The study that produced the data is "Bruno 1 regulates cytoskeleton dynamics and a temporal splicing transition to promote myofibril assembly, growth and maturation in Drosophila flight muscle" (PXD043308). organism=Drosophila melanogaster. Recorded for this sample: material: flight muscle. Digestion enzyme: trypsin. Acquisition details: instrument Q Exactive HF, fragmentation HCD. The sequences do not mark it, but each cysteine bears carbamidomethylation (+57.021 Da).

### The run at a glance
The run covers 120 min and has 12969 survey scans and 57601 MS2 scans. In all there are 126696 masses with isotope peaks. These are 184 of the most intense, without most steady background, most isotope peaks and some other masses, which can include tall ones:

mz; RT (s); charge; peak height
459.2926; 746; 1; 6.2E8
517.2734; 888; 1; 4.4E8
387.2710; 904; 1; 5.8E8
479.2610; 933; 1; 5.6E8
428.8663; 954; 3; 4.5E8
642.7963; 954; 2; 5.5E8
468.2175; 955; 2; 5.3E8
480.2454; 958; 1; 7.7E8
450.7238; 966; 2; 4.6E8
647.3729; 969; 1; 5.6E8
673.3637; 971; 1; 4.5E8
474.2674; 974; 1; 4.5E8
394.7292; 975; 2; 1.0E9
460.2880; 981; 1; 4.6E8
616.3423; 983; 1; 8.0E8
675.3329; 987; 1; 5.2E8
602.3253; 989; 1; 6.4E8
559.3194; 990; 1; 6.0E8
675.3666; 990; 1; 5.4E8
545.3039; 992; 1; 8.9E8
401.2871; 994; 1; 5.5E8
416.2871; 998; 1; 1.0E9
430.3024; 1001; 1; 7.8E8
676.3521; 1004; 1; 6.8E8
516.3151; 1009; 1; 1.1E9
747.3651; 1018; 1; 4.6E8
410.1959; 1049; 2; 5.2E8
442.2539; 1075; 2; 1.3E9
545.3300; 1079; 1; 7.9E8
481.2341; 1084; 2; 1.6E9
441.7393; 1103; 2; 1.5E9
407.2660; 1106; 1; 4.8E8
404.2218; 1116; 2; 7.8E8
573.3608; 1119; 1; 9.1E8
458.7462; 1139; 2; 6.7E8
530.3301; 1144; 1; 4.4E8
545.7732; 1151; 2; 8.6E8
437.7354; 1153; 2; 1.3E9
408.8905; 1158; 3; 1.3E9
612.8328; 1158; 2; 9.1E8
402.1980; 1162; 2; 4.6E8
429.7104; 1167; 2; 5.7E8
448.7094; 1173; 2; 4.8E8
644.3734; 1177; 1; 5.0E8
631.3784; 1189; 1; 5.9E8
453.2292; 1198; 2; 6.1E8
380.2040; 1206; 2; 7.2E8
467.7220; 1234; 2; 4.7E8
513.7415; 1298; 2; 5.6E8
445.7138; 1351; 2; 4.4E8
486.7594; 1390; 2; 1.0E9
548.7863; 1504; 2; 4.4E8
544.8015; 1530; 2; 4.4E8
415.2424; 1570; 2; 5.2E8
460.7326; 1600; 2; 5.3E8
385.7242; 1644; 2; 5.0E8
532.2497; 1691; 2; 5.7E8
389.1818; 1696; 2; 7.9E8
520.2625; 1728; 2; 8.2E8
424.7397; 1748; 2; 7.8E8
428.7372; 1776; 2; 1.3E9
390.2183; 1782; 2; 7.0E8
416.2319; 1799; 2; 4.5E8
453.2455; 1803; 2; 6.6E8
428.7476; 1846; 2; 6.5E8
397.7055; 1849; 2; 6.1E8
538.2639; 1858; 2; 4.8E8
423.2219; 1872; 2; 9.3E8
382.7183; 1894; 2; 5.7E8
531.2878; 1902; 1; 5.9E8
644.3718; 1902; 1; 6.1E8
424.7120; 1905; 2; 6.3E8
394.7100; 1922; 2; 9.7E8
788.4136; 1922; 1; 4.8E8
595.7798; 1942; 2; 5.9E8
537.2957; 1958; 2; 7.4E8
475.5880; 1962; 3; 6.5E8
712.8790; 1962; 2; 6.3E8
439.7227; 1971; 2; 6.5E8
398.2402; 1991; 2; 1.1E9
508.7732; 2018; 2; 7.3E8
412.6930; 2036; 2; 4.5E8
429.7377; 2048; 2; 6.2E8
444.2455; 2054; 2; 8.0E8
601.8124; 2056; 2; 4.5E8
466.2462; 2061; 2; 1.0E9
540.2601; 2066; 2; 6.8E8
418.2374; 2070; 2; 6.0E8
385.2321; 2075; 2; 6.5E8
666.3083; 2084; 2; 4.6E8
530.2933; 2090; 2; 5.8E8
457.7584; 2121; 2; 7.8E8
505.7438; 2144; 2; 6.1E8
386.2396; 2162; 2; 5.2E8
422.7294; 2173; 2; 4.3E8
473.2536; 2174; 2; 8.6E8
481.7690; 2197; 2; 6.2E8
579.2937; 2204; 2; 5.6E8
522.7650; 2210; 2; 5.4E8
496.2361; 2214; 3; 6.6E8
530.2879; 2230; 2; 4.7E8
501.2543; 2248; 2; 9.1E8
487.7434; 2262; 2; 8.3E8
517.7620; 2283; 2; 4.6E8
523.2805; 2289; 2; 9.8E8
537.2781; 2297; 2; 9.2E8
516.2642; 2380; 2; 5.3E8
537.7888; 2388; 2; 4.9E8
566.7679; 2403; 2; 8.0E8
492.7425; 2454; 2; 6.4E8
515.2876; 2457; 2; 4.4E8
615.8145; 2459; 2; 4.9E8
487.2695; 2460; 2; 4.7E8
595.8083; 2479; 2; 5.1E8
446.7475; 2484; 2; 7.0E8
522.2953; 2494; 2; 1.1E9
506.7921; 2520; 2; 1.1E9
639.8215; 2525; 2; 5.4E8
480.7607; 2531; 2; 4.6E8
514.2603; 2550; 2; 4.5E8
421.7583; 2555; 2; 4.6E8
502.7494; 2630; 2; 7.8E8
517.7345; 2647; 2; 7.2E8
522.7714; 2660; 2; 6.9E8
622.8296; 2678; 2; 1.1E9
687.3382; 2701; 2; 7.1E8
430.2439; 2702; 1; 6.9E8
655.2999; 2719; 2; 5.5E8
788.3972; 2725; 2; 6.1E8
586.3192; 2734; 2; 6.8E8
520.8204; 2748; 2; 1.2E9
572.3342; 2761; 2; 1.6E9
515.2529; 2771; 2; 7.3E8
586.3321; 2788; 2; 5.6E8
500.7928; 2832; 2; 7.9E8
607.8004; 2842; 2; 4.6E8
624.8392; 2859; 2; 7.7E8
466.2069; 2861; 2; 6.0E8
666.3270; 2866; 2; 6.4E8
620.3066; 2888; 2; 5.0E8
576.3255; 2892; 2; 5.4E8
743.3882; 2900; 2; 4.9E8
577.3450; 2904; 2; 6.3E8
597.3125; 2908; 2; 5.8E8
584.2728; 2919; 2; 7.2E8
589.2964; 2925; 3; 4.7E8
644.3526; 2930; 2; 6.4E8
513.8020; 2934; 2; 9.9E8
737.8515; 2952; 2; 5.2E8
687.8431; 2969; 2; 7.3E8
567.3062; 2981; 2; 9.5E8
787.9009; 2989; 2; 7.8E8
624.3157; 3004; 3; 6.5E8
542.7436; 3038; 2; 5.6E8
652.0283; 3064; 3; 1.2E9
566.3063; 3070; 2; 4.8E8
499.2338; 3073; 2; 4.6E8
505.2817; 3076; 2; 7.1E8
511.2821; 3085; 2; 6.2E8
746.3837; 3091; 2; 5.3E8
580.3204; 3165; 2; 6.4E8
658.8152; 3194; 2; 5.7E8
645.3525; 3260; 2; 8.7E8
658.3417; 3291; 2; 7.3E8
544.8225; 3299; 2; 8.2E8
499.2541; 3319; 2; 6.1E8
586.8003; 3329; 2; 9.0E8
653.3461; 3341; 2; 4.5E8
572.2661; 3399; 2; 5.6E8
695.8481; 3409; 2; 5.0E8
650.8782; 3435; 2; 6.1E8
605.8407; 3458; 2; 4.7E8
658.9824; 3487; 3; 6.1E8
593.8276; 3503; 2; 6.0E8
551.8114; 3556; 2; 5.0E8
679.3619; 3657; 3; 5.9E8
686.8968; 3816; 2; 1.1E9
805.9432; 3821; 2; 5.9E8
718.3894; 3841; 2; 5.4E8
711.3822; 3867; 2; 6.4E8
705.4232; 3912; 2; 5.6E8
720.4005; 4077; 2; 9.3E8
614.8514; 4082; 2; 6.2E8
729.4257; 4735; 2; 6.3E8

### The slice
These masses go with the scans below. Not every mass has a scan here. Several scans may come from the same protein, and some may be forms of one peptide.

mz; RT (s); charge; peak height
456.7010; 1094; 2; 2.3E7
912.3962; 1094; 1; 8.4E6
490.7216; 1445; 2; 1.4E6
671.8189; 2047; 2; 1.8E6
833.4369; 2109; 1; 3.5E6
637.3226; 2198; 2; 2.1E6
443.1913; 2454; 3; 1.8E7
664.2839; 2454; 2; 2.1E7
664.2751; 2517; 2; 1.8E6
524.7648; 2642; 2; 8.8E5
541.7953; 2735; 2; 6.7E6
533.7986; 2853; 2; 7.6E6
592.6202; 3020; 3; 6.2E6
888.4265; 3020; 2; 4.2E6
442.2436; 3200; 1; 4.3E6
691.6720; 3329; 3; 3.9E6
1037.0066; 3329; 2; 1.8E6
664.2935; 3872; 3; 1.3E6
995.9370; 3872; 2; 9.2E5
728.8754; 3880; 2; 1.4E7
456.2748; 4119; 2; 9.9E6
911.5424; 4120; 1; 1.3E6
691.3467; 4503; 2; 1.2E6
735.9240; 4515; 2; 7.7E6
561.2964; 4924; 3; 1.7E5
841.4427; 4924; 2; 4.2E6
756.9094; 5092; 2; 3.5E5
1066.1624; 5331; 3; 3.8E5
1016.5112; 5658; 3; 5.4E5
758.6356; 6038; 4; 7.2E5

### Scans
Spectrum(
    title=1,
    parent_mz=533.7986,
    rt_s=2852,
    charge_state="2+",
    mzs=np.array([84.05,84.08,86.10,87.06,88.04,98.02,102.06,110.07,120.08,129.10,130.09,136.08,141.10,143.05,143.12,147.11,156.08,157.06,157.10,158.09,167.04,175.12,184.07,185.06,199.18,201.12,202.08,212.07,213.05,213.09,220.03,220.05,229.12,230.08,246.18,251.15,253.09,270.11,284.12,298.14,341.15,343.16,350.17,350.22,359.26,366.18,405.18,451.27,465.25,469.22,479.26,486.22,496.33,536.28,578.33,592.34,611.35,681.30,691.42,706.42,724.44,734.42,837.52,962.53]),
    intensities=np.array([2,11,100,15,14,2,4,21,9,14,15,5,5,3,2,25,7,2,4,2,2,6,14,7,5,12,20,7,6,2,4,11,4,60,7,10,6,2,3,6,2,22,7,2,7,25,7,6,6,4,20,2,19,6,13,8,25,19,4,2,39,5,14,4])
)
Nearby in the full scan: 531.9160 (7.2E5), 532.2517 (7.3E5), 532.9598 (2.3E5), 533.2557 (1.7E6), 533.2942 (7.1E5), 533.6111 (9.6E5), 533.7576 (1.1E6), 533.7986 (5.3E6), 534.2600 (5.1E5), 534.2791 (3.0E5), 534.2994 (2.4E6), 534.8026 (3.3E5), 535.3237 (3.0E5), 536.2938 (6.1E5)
Peptide call: NDIIDHLVK
Confidence: 0.99
Close rivals: none
Labelled peaks: 86.10 = imm. L/I | 230.08 = b2+ | 724.44 = y6+ | 147.11 = y1+ | 611.35 = y5+ | 366.18 = IDH internal | 343.16 = b3+ | 110.07 = imm. H | 202.08 = a2+ | 479.26 = IIDH internal | 496.33 = y4+ | 130.09 = y1-NH3+ | 87.06 = a1+ | 837.52 = y7+ | 129.10 = y1-H2O+ | 88.04 = imm. D | 201.12 = DI-CO internal | 84.08 = imm. K-NH3 | 251.15 = HL internal | 246.18 = y2+ | 212.07 = b2-H2O+ | 359.26 = y3+ | 253.09 = DH internal | 465.25 = DHLV internal | 213.05 = b2-NH3+ | 229.12 = DI internal | 350.22 = HLV internal | 706.42 = y6-H2O+

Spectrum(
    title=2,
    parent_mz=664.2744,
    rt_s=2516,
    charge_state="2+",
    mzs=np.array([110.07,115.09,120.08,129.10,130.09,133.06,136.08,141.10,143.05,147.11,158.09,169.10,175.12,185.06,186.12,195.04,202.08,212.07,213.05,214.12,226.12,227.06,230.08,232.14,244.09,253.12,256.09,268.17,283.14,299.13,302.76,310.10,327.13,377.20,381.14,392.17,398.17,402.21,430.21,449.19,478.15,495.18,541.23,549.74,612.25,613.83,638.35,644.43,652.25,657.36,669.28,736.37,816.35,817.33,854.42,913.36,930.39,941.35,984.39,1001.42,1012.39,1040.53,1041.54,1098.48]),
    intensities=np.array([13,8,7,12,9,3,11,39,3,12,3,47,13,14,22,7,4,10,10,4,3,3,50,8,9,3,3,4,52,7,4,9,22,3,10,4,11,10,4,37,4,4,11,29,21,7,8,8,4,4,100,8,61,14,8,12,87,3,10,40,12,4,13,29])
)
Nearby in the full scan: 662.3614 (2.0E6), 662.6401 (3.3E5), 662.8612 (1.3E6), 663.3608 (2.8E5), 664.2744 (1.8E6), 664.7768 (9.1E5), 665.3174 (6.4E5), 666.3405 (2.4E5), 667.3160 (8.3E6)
Peptide call: DNPANFGYGCGR
Confidence: 0.90
Close rivals: none
Labelled peaks: 669.28 = y6+ | 930.39 = y8+ | 816.35 = y7+ | 283.14 = NPA internal | 230.08 = b2+ | 169.10 = PA internal | 1001.42 = y9+ | 141.10 = PA-CO internal | 449.19 = y4+ | 549.74 = y10++ | 1098.48 = y10+ | 327.13 = b3+ | 612.25 = y5+ | 175.12 = y1+ | 913.36 = y8-NH3+ | 136.08 = imm. Y | 541.23 = y10-NH3++ | 398.17 = b4+ | 212.07 = b2-H2O+ | 381.14 = b4-NH3+ | 984.39 = y9-NH3+ | 213.05 = b2-NH3+ | 310.10 = b3-NH3+ | 232.14 = y2+ | 120.08 = imm. F | 299.13 = a3+ | 495.18 = b5-NH3+ | 430.21 = PANF internal | 652.25 = y6-NH3+ | 202.08 = a2+ | 392.17 = y3+ | 158.09 = y1-NH3+

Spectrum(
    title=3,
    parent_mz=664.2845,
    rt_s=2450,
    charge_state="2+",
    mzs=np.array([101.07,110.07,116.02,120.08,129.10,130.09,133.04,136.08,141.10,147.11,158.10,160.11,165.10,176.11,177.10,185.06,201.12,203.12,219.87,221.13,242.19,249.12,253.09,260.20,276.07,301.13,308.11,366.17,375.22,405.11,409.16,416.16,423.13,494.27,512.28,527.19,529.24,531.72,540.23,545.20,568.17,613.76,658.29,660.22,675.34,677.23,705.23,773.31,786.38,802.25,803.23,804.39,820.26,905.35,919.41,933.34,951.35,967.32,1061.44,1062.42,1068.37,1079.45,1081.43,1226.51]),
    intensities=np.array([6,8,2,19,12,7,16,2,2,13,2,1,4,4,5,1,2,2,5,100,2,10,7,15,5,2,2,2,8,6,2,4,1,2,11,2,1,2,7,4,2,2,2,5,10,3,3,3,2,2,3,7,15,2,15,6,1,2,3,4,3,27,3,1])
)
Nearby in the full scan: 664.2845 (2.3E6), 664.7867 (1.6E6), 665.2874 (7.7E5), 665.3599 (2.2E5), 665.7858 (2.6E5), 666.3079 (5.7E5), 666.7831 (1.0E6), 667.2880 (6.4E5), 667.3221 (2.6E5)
Peptide call: TFCDEYHDLK
Confidence: 0.99
Close rivals: none
Labelled peaks: 221.13 = a2+ | 1079.45 = y8+ | 120.08 = imm. F | 133.04 = imm. C(cam) | 260.20 = y2+ | 919.41 = y7+ | 147.11 = y1+ | 129.10 = y1-H2O+ | 512.28 = y4+ | 249.12 = b2+ | 675.34 = y5+ | 110.07 = imm. H | 375.22 = y3+ | 130.09 = y1-NH3+ | 540.23 = y8++ | 253.09 = HD internal | 804.39 = y6+ | 405.11 = CDE internal | 276.07 = CD internal | 416.16 = YHD internal | 545.20 = DEYH internal | 1062.42 = y8-NH3+ | 1068.37 = b8+ | 1061.44 = y8-H2O+ | 366.17 = HDL internal | 242.19 = y2-H2O+ | 613.76 = y9++ | 786.38 = y6-H2O+ | 136.08 = imm. Y | 494.27 = y4-H2O+ | 409.16 = b3+ | 301.13 = YH internal | 568.17 = CDEY internal | 308.11 = FC internal | 529.24 = YHDL internal | 1226.51 = y9+ | 423.13 = FCD internal

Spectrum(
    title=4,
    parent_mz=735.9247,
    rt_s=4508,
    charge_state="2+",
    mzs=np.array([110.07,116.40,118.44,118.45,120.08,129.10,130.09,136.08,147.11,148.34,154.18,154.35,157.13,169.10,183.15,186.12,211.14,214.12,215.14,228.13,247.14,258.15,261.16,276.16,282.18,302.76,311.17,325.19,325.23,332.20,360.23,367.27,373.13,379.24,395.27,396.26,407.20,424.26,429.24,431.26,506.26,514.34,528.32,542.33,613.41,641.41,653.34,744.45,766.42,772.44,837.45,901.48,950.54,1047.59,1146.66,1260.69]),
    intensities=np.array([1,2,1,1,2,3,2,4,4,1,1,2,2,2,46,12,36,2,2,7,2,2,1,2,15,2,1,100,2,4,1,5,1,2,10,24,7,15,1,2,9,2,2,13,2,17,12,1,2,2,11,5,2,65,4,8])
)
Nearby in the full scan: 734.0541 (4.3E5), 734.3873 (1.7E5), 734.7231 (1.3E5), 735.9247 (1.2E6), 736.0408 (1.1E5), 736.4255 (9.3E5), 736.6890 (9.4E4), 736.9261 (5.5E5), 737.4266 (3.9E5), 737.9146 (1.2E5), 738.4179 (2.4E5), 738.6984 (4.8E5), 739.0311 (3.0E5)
Peptide call: PLNVPIAIFVMEK
Confidence: 0.99
Close rivals: none
Labelled peaks: 325.19 = b3+ | 1047.59 = y9+ | 183.15 = a2+ | 211.14 = b2+ | 396.26 = a4+ | 641.41 = PIAIFV internal | 424.26 = b4+ | 282.18 = PIA internal | 542.33 = PIAIF internal | 186.12 = NV-CO internal | 653.34 = y5+ | 837.45 = y7+ | 395.27 = PIAI internal | 506.26 = y4+ | 407.20 = y3+ | 228.13 = LN internal | 1146.66 = y10+ | 147.11 = y1+ | 332.20 = AIF internal | 129.10 = y1-H2O+ | 766.42 = y6+ | 950.54 = y8+ | 120.08 = imm. F | 276.16 = y2+ | 258.15 = y2-H2O+ | 130.09 = y1-NH3+ | 431.26 = AIFV internal | 214.12 = NV internal | 247.14 = FV internal | 261.16 = IF internal | 311.17 = NVP internal

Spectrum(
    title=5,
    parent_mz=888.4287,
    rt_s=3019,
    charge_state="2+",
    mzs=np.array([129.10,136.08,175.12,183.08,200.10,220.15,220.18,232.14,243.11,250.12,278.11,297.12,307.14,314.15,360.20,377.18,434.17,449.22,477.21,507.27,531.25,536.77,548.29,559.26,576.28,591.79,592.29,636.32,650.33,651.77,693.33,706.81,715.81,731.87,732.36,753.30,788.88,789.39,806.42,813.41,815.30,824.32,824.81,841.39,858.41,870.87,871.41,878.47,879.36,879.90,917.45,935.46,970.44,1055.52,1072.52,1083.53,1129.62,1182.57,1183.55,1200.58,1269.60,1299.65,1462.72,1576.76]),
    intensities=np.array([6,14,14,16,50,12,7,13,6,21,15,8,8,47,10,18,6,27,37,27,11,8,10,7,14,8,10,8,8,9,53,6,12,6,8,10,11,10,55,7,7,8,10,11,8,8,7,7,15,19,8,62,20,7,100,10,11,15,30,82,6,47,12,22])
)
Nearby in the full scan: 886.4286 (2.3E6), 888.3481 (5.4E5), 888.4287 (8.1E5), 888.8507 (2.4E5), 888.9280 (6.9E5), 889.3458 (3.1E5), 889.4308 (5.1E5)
Peptide call: AQNYVQHELGEFQGR
Confidence: 0.99
Close rivals: none
Labelled peaks: 1072.52 = y9+ | 1200.58 = y10+ | 935.46 = y8+ | 806.42 = y7+ | 693.33 = y6+ | 200.10 = b2+ | 314.15 = b3+ | 1299.65 = y11+ | 477.21 = b4+ | 1183.55 = y10-NH3+ | 449.22 = a4+ | 507.27 = y4+ | 1576.76 = y13+ | 250.12 = NY-CO internal | 970.44 = b8+ | 879.90 = prec-NH3++ | 377.18 = NYV internal | 183.08 = b2-NH3+ | 278.11 = NY internal | 1182.57 = y10-H2O+ | 576.28 = b5+ | 136.08 = imm. Y | 175.12 = y1+ | 232.14 = y2+ | 1462.72 = y12+ | 841.39 = b7+ | 788.88 = y13++ | 789.39 = y7-NH3+ | 1083.53 = b9+ | 592.29 = y10-NH3++ | 360.20 = y3+ | 917.45 = y8-H2O+ | 536.77 = y9++ | 636.32 = y5+ | 591.79 = y10-H2O++ | 650.33 = y11++ | 297.12 = b3-NH3+ | 732.36 = y12++ 13C | 1055.52 = a9+ | 813.41 = a7+ | 559.26 = b5-NH3+ | 1269.60 = b11+ | 731.87 = y12++ | 243.11 = QN internal

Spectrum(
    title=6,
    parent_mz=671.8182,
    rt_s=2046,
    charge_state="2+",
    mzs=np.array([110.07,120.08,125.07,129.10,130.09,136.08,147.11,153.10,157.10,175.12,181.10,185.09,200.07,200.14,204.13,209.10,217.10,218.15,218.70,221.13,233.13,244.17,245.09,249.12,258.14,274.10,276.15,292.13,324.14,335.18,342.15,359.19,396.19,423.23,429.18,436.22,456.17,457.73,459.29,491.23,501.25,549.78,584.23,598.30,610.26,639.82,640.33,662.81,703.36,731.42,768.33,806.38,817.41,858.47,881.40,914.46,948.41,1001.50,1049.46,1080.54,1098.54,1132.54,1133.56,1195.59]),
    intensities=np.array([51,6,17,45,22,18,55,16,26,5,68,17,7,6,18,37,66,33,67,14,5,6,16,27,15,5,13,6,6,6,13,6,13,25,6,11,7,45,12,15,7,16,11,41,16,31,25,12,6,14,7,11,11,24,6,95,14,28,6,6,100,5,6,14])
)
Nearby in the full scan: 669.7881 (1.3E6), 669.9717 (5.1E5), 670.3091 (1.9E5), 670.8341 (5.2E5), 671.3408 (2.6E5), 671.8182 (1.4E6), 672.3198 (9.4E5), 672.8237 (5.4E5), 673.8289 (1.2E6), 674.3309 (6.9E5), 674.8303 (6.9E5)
Peptide call: M[Oxidation]PPSPNEDQIAK
Confidence: 0.99
Close rivals: none
Labelled peaks: 1098.54 = y10+ | 914.46 = y8+ | 181.10 = b2-CH4SO+ | 217.10 = a2+ | 147.11 = y1+ | 457.73 = y8++ | 129.10 = y1-H2O+ | 598.30 = y11++ | 218.15 = y2+ | 639.82 = prec-CH4SO++ | 1001.50 = y9+ | 157.10 = PS-CO internal | 130.09 = y1-NH3+ | 185.09 = PS internal | 549.78 = y10++ | 245.09 = b2+ | 1195.59 = y11+ | 948.41 = b9-CH4SO+ | 342.15 = b3+ | 396.19 = PSPN internal | 459.29 = y4+ | 662.81 = prec-H2O++ | 817.41 = y7+ | 584.23 = PNEDQ internal | 501.25 = y9++ | 456.17 = PNED internal | 429.18 = b4+ | 200.14 = y2-H2O+ | 324.14 = b3-H2O+ | 1080.54 = y10-H2O+ | 703.36 = y6+

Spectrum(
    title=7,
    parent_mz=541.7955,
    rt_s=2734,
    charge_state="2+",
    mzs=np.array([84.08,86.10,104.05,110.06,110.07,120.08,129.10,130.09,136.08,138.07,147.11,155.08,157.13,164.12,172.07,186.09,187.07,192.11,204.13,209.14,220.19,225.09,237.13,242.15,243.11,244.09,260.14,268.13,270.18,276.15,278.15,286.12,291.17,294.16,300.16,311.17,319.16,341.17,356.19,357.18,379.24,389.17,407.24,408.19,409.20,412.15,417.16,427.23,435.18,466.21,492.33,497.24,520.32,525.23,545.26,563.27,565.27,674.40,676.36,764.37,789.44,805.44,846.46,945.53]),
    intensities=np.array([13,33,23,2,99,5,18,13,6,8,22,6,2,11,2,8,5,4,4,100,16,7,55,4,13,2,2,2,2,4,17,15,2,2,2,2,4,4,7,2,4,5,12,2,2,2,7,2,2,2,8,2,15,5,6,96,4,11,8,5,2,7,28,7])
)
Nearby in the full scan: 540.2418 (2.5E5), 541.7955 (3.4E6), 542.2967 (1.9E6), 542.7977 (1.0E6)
Peptide call: HVGLIPGMMK
Confidence: 0.99
Close rivals: none
Labelled peaks: 209.14 = a2+ | 110.07 = imm. H | 563.27 = y5+ | 237.13 = b2+ | 86.10 = imm. L/I | 846.46 = y8+ | 104.05 = imm. M | 147.11 = y1+ | 129.10 = y1-H2O+ | 278.15 = y2+ | 286.12 = PGM internal | 520.32 = b5+ | 130.09 = y1-NH3+ | 84.08 = imm. K-NH3 | 407.24 = b4+ | 674.40 = b7+ | 676.36 = y6+ | 492.33 = a5+ | 417.16 = PGMM internal | 805.44 = b8+ | 945.53 = y9+ | 155.08 = PG internal | 276.15 = b3-H2O+ | 379.24 = a4+ | 409.20 = y3+ | 466.21 = y4+ | 294.16 = b3+ | 270.18 = VGL internal | 260.14 = y2-H2O+ | 789.44 = y7+

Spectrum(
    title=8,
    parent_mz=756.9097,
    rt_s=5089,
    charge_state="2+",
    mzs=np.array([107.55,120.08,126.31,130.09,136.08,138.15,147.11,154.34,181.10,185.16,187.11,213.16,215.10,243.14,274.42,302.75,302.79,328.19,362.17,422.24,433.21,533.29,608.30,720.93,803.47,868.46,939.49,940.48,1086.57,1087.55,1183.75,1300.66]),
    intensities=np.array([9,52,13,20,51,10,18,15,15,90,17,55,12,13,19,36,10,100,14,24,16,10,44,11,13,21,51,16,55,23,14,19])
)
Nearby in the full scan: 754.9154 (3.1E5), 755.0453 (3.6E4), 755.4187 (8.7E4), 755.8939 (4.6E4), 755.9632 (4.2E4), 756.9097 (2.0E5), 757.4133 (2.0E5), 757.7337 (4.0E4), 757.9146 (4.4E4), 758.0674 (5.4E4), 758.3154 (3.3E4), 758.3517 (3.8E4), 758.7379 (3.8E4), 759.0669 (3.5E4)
Peptide call: LVDVFALFGEFQK
Confidence: 0.99
Close rivals: none
Labelled peaks: 328.19 = b3+ | 185.16 = a2+ | 1086.57 = y9+ | 213.16 = b2+ | 120.08 = imm. F | 939.49 = y8+ | 608.30 = y5+ | 422.24 = y3+ | 868.46 = y7+ | 130.09 = y1-NH3+ | 1300.66 = y11+ | 147.11 = y1+ | 187.11 = VD-CO internal | 433.21 = DVFA internal | 362.17 = DVF internal | 215.10 = VD internal

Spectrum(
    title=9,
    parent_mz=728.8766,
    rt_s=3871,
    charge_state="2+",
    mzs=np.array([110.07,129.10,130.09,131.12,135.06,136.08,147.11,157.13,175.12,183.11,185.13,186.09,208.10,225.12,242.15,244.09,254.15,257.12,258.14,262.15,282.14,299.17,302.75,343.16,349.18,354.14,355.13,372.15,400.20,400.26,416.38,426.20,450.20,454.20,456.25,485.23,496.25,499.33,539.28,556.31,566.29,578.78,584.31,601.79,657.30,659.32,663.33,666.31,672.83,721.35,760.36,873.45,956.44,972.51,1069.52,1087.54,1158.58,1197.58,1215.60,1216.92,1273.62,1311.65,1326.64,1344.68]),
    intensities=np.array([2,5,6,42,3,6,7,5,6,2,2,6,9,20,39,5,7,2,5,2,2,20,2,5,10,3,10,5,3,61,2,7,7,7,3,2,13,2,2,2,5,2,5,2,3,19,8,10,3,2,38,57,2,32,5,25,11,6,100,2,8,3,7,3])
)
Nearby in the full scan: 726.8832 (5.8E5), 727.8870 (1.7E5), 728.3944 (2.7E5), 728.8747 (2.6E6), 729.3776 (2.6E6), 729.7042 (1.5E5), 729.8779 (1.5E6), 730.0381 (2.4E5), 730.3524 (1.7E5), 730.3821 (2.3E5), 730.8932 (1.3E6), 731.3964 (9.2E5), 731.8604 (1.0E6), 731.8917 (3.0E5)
Peptide call: LQGADVLTYFSSR
Confidence: 0.99
Close rivals: none
Labelled peaks: 1215.60 = y11+ | 873.45 = y7+ | 242.15 = b2+ | 760.36 = y6+ | 972.51 = y8+ | 1087.54 = y9+ | 299.17 = b3+ | 225.12 = b2-NH3+ | 659.32 = y5+ | 496.25 = y4+ | 1158.58 = y10+ | 349.18 = y3+ | 663.33 = y12-H2O++ | 1326.64 = y12-NH3+ | 175.12 = y1+ | 136.08 = imm. Y | 1197.58 = y11-H2O+ | 186.09 = QG internal | 584.31 = b6+ | 244.09 = GAD internal | 566.29 = b6-H2O+ | 372.15 = QGAD internal | 343.16 = GADV internal | 485.23 = b5+ | 282.14 = b3-NH3+ | 257.12 = QGA internal | 556.31 = a6+ | 262.15 = y2+

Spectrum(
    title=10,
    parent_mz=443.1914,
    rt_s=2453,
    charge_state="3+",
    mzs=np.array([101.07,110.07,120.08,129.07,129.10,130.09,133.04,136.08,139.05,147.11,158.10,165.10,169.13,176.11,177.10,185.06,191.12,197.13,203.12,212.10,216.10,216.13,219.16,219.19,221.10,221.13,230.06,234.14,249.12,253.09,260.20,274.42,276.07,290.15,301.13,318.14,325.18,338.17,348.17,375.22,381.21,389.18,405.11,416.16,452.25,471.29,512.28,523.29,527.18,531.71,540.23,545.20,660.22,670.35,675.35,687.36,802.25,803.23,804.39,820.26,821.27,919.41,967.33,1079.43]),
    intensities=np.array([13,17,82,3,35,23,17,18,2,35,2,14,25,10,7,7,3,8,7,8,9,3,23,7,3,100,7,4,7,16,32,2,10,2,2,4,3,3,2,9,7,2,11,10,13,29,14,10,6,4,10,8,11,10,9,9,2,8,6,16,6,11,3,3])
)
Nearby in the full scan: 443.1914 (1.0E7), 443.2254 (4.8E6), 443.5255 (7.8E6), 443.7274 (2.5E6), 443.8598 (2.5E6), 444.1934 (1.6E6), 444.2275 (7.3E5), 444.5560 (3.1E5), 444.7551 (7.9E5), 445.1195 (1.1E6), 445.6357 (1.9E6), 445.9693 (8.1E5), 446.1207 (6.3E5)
Same neutral mass as scan 3, at another charge and at about the same time. Recurring here: scan 3's y2+, y3+, y4+, y5+, y6+, y7+, y8+ and y8++.
Peptide call: TFCDEYHDLK
Confidence: 0.99
Close rivals: none
Labelled peaks: 221.13 = a2+ | 120.08 = imm. F | 129.10 = y1-H2O+ | 147.11 = y1+ | 260.20 = y2+ | 130.09 = y1-NH3+ | 136.08 = imm. Y | 133.04 = imm. C(cam) | 110.07 = imm. H | 253.09 = HD internal | 512.28 = y4+ | 405.11 = CDE internal | 919.41 = y7+ | 276.07 = CD internal | 416.16 = YHD internal | 540.23 = y8++ | 375.22 = y3+ | 675.35 = y5+ | 545.20 = DEYH internal | 249.12 = b2+ | 804.39 = y6+ | 531.71 = y8-NH3++ | 338.17 = y5++ | 1079.43 = y8+ | 301.13 = YH internal

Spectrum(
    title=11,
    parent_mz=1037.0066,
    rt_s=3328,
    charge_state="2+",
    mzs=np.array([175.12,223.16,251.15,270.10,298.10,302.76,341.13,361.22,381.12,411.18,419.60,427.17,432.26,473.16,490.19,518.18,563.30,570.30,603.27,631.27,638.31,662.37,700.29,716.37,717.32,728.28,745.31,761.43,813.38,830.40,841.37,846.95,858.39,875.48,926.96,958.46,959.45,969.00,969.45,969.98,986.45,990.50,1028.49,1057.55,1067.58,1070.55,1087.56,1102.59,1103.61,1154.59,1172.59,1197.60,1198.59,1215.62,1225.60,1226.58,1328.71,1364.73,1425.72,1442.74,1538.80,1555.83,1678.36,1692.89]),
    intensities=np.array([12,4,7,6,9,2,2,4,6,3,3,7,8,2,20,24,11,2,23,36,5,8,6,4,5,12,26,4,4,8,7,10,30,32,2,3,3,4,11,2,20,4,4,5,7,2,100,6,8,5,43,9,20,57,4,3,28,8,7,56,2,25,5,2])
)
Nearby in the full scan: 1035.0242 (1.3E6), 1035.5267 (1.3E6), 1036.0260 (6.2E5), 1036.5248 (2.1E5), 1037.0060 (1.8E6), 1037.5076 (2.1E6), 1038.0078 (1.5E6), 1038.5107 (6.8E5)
Peptide call: GYCHLNIQPDNVVMASVR
Confidence: 0.99
Close rivals: none
Labelled peaks: 1087.56 = y10+ | 1215.62 = y11+ | 1442.74 = y13+ | 631.27 = b5+ | 875.48 = y8+ | 858.39 = b7+ | 1328.71 = y12+ | 745.31 = b6+ | 1555.83 = y14+ | 518.18 = b4+ | 603.27 = a5+ | 1198.59 = y11-NH3+ | 986.45 = b8+ | 490.19 = a4+ | 175.12 = y1+ | 728.28 = b6-NH3+ | 563.30 = y5+ | 846.95 = y15++ | 1197.60 = y11-H2O+ | 298.10 = CH internal | 662.37 = y6+ | 432.26 = y4+ | 830.40 = a7+ | 1425.72 = y13-NH3+ | 841.37 = b7-NH3+ | 251.15 = HL internal | 381.12 = b3+ | 270.10 = CH-CO internal | 1028.49 = prec-NH3++ | 361.22 = y3+ | 990.50 = y9+ | 223.16 = HL-CO internal | 761.43 = y7+ | 411.18 = CHL internal | 958.46 = a8+ | 926.96 = y16++ | 1692.89 = y15+ | 1538.80 = y14-NH3+

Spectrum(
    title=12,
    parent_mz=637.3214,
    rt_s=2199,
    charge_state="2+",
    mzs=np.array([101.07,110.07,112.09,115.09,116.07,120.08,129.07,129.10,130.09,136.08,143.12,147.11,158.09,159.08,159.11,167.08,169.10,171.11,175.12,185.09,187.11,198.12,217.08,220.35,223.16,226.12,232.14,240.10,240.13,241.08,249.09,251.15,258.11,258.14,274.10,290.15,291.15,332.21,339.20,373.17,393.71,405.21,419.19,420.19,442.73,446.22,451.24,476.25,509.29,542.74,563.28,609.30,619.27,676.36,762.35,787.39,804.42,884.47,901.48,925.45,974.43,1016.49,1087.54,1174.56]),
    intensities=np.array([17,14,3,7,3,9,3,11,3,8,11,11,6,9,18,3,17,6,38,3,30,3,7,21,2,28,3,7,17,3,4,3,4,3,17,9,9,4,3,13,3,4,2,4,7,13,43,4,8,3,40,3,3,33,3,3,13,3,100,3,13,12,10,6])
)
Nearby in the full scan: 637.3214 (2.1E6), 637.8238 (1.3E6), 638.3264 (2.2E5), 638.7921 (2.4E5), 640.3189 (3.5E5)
Peptide call: VSADPQISATER
Confidence: 0.99
Close rivals: none
Labelled peaks: 901.48 = y8+ | 451.24 = y8++ | 563.28 = y5+ | 175.12 = y1+ | 676.36 = y6+ | 187.11 = b2+ | 226.12 = PQ internal | 159.11 = a2+ | 240.13 = b3-H2O+ | 274.10 = SAD internal | 101.07 = imm. Q | 169.10 = b2-H2O+ | 373.17 = b4+ | 804.42 = y7+ | 1016.49 = y9+ | 1087.54 = y10+ | 159.08 = SA internal | 442.73 = y8-NH3++ | 158.09 = y1-NH3+ | 1174.56 = y11+ | 476.25 = y4+ | 405.21 = y3+ | 339.20 = PQI internal | 787.39 = y7-NH3+ | 112.09 = imm. R-NH3 | 393.71 = y7-H2O++ | 258.14 = b3+ | 198.12 = PQ-CO internal

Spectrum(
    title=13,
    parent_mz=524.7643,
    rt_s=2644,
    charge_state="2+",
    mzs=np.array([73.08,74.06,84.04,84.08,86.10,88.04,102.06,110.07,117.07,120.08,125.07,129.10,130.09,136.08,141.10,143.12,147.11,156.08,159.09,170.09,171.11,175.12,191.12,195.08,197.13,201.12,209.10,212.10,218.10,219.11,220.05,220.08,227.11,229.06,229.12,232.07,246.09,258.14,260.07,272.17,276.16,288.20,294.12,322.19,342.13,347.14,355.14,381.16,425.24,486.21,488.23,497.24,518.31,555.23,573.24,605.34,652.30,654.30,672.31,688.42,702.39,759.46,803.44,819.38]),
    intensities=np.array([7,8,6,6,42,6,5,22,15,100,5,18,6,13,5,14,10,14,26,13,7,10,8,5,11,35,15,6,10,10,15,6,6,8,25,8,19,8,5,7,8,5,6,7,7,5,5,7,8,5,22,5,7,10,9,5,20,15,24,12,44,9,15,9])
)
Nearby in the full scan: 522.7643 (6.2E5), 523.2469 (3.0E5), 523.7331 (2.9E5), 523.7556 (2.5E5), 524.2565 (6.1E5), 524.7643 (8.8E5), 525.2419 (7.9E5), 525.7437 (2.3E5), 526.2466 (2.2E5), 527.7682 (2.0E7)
Peptide call: NMTPSPFVR
Confidence: 0.98
Close rivals: none
Labelled peaks: 120.08 = imm. F | 702.39 = y6+ | 246.09 = b2+ | 803.44 = y7+ | 218.10 = a2+ | 175.12 = y1+ | 229.06 = b2-NH3+ | 74.06 = imm. T | 518.31 = y4+ | 605.34 = y5+ | 347.14 = b3+

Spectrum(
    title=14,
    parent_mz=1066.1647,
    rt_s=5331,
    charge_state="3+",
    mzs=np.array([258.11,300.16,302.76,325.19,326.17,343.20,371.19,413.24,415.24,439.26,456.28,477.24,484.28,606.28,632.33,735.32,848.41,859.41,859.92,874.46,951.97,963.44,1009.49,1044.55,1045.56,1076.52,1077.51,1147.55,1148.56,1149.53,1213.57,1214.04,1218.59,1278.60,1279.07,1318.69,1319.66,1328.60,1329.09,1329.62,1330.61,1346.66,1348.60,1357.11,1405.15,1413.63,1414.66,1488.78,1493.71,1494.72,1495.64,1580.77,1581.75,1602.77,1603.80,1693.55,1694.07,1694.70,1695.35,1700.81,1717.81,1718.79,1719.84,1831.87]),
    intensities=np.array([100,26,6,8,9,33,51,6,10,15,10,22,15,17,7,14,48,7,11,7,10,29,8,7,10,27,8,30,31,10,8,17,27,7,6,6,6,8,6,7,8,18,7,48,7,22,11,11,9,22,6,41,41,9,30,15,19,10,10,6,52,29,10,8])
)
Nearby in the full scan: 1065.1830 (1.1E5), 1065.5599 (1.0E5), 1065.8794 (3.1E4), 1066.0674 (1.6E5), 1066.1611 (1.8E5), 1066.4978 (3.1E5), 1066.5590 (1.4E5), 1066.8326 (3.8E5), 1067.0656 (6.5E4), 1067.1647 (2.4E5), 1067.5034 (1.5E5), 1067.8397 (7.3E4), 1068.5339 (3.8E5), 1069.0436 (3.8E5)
Peptide call: ADALLGTEMYDDAIHSFQAALDLEESNTR
Confidence: 0.99
Close rivals: none
Labelled peaks: 258.11 = b3+ | 1717.81 = y15+ | 371.19 = b4+ | 1357.11 = y24++ | 848.41 = y7+ | 1580.77 = y14+ | 343.20 = a4+ | 1148.56 = y10+ 13C | 1147.55 = y10+ | 963.44 = y8+ | 1076.52 = y9+ | 1218.59 = y11+ | 300.16 = DAL internal | 1413.63 = y25++ | 477.24 = y4+ | 1346.66 = y12+ | 606.28 = y5+ | 484.28 = b5+ | 735.32 = y6+ | 859.92 = y15++ 13C | 456.28 = a5+ | 1493.71 = y13+ | 1213.57 = y21++ | 1328.60 = y23++ | 859.41 = y15++ | 1348.60 = y24-NH3++ | 1329.62 = y12-NH3+ | 1405.15 = y25-NH3++ | 413.24 = DALL internal | 1700.81 = y15-NH3+

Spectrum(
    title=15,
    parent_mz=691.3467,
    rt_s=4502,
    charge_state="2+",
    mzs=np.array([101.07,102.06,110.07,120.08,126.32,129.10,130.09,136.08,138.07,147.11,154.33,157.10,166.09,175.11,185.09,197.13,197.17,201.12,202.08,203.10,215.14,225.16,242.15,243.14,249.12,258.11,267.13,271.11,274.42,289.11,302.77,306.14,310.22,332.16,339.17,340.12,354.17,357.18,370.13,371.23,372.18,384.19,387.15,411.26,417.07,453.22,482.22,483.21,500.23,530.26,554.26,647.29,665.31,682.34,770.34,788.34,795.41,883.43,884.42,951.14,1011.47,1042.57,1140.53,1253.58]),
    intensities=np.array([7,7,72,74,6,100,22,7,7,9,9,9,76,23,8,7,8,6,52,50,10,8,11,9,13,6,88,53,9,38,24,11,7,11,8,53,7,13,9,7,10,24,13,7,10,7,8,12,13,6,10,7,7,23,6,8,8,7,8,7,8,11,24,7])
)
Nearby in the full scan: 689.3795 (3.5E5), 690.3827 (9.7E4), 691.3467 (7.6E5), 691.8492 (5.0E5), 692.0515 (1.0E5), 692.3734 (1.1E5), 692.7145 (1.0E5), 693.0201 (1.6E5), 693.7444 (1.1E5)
Peptide call: SNSIQEELLTTF
Confidence: 0.99
Close rivals: none
Labelled peaks: 267.13 = y2+ | 166.09 = y1+ | 120.08 = imm. F | 271.11 = b3-H2O+ | 202.08 = b2+ | 289.11 = b3+ | 384.19 = b4-H2O+ | 682.34 = prec-H2O++ | 387.15 = QEE internal | 500.23 = IQEE internal | 249.12 = y2-H2O+ | 372.18 = EEL internal | 788.34 = b7+ | 102.06 = imm. E | 354.17 = EEL-H2O internal | 101.07 = imm. Q | 530.26 = b5+ | 770.34 = b7-H2O+

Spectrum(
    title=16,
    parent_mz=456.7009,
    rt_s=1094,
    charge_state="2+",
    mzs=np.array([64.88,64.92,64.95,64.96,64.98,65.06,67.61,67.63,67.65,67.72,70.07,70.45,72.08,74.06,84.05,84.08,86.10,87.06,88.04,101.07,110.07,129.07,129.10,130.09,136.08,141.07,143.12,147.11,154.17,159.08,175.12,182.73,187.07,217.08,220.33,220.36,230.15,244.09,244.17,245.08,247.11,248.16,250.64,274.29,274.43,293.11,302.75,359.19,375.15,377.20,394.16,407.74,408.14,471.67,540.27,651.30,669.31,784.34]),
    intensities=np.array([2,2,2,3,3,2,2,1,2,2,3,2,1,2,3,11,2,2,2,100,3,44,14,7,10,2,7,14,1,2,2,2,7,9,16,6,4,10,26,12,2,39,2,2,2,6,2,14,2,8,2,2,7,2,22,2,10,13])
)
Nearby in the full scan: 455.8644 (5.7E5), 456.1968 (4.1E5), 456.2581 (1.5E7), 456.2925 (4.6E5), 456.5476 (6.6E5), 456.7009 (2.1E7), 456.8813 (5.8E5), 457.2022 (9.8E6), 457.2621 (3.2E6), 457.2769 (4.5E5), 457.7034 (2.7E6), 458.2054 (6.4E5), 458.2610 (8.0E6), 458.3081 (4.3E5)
Peptide call: GADEYETK
Confidence: 0.99
Close rivals: none
Labelled peaks: 101.07 = a2+ | 129.07 = b2+ | 248.16 = y2+ | 540.27 = y4+ | 359.19 = y3-H2O+ | 129.10 = y1-H2O+ | 147.11 = y1+ | 784.34 = y6+ | 245.08 = DE internal | 84.08 = imm. K-NH3 | 669.31 = y5+ | 136.08 = imm. Y | 244.09 = b3+ | 217.08 = DE-CO internal | 377.20 = y3+ | 187.07 = AD internal | 130.09 = y1-NH3+ | 408.14 = DEY internal | 293.11 = EY internal | 230.15 = y2-H2O+ | 84.05 = imm. E-H2O | 88.04 = imm. D | 651.30 = y5-H2O+ | 159.08 = AD-CO internal | 74.06 = imm. T | 394.16 = YET internal

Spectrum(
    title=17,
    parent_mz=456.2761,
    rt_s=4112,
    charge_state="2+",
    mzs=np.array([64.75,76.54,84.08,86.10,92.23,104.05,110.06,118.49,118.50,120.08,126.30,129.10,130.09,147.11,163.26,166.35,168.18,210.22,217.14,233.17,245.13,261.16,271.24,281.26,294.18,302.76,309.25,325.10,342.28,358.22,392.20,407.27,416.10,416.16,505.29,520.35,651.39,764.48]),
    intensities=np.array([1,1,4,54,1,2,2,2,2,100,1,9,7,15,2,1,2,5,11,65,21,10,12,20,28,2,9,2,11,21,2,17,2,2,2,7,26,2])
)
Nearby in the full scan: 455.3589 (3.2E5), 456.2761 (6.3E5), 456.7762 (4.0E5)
Peptide call: FIMLLFK
Confidence: 0.99
Close rivals: none
Labelled peaks: 120.08 = imm. F | 233.17 = a2+ | 86.10 = imm. L/I | 294.18 = y2+ | 651.39 = y5+ | 245.13 = IM internal | 358.22 = IML internal | 407.27 = y3+ | 147.11 = y1+ | 217.14 = IM-CO internal | 261.16 = b2+ | 129.10 = y1-H2O+ | 520.35 = y4+ | 130.09 = y1-NH3+ | 84.08 = imm. K-NH3 | 505.29 = b4+ | 392.20 = b3+ | 104.05 = imm. M | 764.48 = y6+

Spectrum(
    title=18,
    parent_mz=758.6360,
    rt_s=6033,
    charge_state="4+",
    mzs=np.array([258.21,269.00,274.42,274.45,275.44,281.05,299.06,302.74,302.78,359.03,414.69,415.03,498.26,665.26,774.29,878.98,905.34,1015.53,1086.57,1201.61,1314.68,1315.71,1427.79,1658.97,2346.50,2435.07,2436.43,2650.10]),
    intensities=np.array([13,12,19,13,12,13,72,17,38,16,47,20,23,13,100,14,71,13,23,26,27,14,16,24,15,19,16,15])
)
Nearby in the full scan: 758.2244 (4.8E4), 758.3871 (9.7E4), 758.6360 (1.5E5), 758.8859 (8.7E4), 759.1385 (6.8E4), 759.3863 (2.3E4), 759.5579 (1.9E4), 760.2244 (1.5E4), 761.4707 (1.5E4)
Peptide call: HEYSEQMVATVVTQLLDALQYLHWR as its M+1 isotope
Confidence: 0.85
Close rivals: none
Labelled peaks: 905.34 = b7+ | 1314.68 = y10+ | 1201.61 = y9+ | 1086.57 = y8+ | 498.26 = y3+ | 1427.79 = y11+ | 1015.53 = y7+

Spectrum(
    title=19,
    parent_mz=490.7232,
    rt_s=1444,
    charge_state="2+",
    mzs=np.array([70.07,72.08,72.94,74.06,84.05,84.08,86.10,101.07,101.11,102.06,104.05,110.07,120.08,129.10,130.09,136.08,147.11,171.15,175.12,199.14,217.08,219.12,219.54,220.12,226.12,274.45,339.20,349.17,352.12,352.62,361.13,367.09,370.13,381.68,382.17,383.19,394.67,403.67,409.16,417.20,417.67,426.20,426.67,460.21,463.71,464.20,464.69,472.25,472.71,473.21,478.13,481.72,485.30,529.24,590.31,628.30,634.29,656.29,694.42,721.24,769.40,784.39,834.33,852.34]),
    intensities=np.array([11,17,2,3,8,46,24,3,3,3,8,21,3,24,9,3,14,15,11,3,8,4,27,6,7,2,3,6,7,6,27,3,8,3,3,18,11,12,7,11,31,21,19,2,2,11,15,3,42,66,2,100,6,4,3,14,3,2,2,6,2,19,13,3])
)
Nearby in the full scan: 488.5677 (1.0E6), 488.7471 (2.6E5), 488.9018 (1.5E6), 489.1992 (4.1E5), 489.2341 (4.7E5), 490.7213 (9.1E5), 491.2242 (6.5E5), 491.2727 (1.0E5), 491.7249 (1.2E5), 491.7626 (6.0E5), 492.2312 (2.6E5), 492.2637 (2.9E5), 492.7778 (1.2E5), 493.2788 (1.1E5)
Peptide call: unknown

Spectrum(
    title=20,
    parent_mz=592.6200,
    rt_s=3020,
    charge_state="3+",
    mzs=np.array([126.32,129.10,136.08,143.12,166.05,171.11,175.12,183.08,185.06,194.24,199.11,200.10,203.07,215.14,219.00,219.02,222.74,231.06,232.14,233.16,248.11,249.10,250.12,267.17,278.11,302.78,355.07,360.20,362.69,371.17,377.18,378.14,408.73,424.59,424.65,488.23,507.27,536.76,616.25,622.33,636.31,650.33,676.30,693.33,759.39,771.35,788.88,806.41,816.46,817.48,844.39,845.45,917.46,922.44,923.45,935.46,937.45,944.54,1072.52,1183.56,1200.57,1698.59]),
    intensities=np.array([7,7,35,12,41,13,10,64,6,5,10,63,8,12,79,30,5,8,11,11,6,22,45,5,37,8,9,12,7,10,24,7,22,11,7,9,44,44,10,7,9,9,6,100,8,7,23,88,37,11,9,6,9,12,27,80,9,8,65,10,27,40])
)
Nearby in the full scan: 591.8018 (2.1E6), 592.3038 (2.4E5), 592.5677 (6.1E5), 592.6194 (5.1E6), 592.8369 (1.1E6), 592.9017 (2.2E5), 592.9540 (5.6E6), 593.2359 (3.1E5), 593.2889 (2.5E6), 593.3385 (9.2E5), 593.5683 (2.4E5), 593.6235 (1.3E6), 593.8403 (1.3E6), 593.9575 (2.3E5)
The same neutral mass as scan 5, at another charge and at about the same time. Recurring here: that scan's y6+, y7+, y8+, y9+, y9++, y10+, y11++ and y13++.
Peptide call: AQNYVQHELGEFQGR
Confidence: 0.99
Close rivals: none
Labelled peaks: 693.33 = y6+ | 806.41 = y7+ | 935.46 = y8+ | 1072.52 = y9+ | 183.08 = b2-NH3+ | 200.10 = b2+ | 250.12 = NY-CO internal | 536.76 = y9++ | 507.27 = y4+ | 278.11 = NY internal | 136.08 = imm. Y | 1200.57 = y10+ | 377.18 = NYV internal | 788.88 = y13++ | 171.11 = LG internal | 143.12 = LG-CO internal | 360.20 = y3+ | 232.14 = y2+ | 1183.56 = y10-NH3+ | 175.12 = y1+ | 636.31 = y5+ | 844.39 = y14-NH3++ | 650.33 = y11++ | 917.46 = y8-H2O+ | 676.30 = y6-NH3+

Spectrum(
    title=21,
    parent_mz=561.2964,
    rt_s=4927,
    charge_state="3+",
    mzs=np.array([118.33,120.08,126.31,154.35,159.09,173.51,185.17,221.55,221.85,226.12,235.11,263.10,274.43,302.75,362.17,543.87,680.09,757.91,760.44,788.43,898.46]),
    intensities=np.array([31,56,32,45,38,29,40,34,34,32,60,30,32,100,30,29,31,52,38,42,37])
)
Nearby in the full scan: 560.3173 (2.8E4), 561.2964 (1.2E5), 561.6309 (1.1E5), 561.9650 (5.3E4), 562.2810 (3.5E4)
Peptide call: DFVFWNIPQIQFK
Confidence: 0.90
Close rivals: none
Labelled peaks: 235.11 = a2+ | 120.08 = imm. F | 760.44 = y6+ | 159.09 = imm. W | 362.17 = b3+ | 263.10 = b2+

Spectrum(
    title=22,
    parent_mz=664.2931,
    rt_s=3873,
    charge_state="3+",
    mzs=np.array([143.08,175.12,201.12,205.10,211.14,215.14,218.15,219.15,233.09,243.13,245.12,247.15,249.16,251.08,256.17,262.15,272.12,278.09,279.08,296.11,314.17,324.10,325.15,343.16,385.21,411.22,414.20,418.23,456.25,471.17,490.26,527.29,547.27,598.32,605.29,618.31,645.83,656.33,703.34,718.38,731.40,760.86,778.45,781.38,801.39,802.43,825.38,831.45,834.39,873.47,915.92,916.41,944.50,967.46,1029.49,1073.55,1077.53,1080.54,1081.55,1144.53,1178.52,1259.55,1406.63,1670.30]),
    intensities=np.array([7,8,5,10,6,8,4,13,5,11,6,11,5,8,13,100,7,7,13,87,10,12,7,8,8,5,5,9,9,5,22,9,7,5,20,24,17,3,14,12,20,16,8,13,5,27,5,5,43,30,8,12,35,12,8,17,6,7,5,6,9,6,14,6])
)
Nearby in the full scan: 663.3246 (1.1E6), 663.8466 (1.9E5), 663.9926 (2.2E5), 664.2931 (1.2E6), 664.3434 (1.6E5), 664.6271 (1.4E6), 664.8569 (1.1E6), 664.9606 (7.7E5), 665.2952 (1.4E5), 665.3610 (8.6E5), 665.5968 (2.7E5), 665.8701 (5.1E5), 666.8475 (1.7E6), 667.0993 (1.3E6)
Peptide call: CYFDDGRDMLIDLDSR
Confidence: 0.99
Close rivals: none
Labelled peaks: 262.15 = y2+ | 296.11 = a2+ | 834.39 = y14++ | 490.26 = y4+ | 605.29 = y5+ | 645.83 = y11++ | 760.86 = y13++ | 703.34 = y12++ | 718.38 = y6+ | 324.10 = b2+ | 916.41 = y15++ 13C | 175.12 = y1+ | 915.92 = y15++ | 245.12 = y2-NH3+ | 1077.53 = y9+ | 831.45 = y7+ | 471.17 = b3+ | 825.38 = y14-H2O++
Probable second peptide in the scan: AALEAAAIAEAEAK [z=2] - 143.08 = b2+ | 218.15 = y2+ | 256.17 = b3+ | 385.21 = b4+ | 418.23 = y4+ | 456.25 = b5+ | 527.29 = b6+ | 547.27 = y5+ | 598.32 = b7+ | 618.31 = y6+ | 731.40 = y7+ | 802.43 = y8+ | 873.47 = y9+ | 944.50 = y10+ | 1073.55 = y11+

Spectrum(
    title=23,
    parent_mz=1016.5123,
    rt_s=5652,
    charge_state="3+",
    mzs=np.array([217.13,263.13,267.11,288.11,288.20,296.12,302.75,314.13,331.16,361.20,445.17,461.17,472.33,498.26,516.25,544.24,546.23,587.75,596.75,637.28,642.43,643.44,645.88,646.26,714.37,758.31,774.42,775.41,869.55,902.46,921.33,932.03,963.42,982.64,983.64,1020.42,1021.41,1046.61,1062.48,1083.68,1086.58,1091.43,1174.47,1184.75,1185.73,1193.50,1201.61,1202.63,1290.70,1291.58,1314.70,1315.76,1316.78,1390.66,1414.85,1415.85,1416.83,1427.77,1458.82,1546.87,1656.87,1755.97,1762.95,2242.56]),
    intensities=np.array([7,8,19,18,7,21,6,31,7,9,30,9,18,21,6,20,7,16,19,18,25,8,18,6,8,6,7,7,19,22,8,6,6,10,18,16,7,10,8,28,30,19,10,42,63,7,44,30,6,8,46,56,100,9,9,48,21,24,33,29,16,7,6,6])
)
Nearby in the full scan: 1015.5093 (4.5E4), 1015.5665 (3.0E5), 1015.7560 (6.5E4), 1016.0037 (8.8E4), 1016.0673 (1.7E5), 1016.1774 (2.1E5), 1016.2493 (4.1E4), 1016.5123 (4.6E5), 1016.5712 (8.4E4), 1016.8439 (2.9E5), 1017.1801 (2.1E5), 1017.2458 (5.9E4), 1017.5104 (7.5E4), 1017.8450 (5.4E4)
Peptide call: HEYSEQM[Oxidation]VATVVTQLLDALQYLHWR as its M+1 isotope
Confidence: 0.99
Close rivals: none
Labelled peaks: 1314.70 = y10+ | 1201.61 = y9+ | 1086.58 = y8+ | 1427.77 = y11+ | 902.46 = y6+ | 498.26 = y3+ | 1091.43 = b9+ | 267.11 = b2+ | 596.75 = b10++ | 637.28 = b11-H2O++ | 587.75 = b10-H2O++ | 1656.87 = y13+ | 1020.42 = b8+ | 1174.47 = b10-H2O+ | 361.20 = y2+ | 1390.66 = b12+ | 461.17 = b7++ | 921.33 = b7+ | 1291.58 = b11+ | 1755.97 = y14+ | 546.23 = b9++ | 774.42 = y5+ | 646.26 = b5+

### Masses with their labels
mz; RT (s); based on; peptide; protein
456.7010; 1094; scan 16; GADEYETK; Obsc
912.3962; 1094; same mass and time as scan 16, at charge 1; GADEYETK; Obsc
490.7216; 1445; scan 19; unknown; -
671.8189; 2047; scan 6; M[Oxidation]PPSPNEDQIAK; GEO08987p1 (Q7JVK8)
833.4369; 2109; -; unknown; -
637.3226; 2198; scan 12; VSADPQISATER; LP08340p (A9UNH0)
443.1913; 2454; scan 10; TFCDEYHDLK; Obsc
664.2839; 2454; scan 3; TFCDEYHDLK; Obsc
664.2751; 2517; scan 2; DNPANFGYGCGR; mRpS25
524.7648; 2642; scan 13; NMTPSPFVR; mRpS25
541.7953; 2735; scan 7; HVGLIPGMMK; GEO08987p1 (Q7JVK8)
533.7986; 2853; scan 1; NDIIDHLVK; mRpS25
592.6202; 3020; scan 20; AQNYVQHELGEFQGR; GEO08987p1 (Q7JVK8)
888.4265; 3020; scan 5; AQNYVQHELGEFQGR; GEO08987p1 (Q7JVK8)
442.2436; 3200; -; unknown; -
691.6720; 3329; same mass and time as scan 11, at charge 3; GYCHLNIQPDNVVMASVR; Obsc
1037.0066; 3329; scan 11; GYCHLNIQPDNVVMASVR; Obsc
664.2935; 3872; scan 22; CYFDDGRDMLIDLDSR; mRpS25
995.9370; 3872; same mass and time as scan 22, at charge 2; CYFDDGRDMLIDLDSR; mRpS25
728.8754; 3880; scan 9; LQGADVLTYFSSR; Obsc
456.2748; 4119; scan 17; FIMLLFK; Obsc
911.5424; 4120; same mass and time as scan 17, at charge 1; FIMLLFK; Obsc
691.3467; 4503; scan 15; SNSIQEELLTTF; Obsc
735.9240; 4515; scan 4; PLNVPIAIFVMEK; Obsc
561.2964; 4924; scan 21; DFVFWNIPQIQFK; mRpS25
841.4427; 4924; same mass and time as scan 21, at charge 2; DFVFWNIPQIQFK; mRpS25
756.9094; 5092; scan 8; LVDVFALFGEFQK; LP08340p (A9UNH0)
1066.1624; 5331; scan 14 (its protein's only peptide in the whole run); ADALLGTEMYDDAIHSFQAALDLEESNTR; P58IPK (rests on one peptide)
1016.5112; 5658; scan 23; HEYSEQM[Oxidation]VATVVTQLLDALQYLHWR as its M+1 isotope; Obsc
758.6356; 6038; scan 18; HEYSEQMVATVVTQLLDALQYLHWR as its M+1 isotope; Obsc

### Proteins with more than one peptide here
- Scans 1, 2, 13, 21 and 22: 5 peptides of Small ribosomal subunit protein mS25 (mRpS25, Q9VY28). These scans cover residues 47-59, 70-94, 97-105 and 125-136 of its 167 residues.
- Scans 3, 4, 9, 10, 11, 15, 16, 17, 18 and 23: 8 peptides of Protein Obscurin (Obsc, A8DYP0). These scans cover residues 3962-4030, 4096-4103, 4127-4133, 4173-4182 and 4207-4218 of its 4218 residues.
- Scans 5, 6, 7 and 20: 3 peptides of GEO08987p1 (Dmel\CG5323, Q7JVK8). These scans cover residues 64-78, 94-105 and 121-130 of its 146 residues.
- Scans 8 and 12: 2 peptides of LP08340p (A9UNH0). These scans cover residues 169-180 and 589-601 of its 642 residues.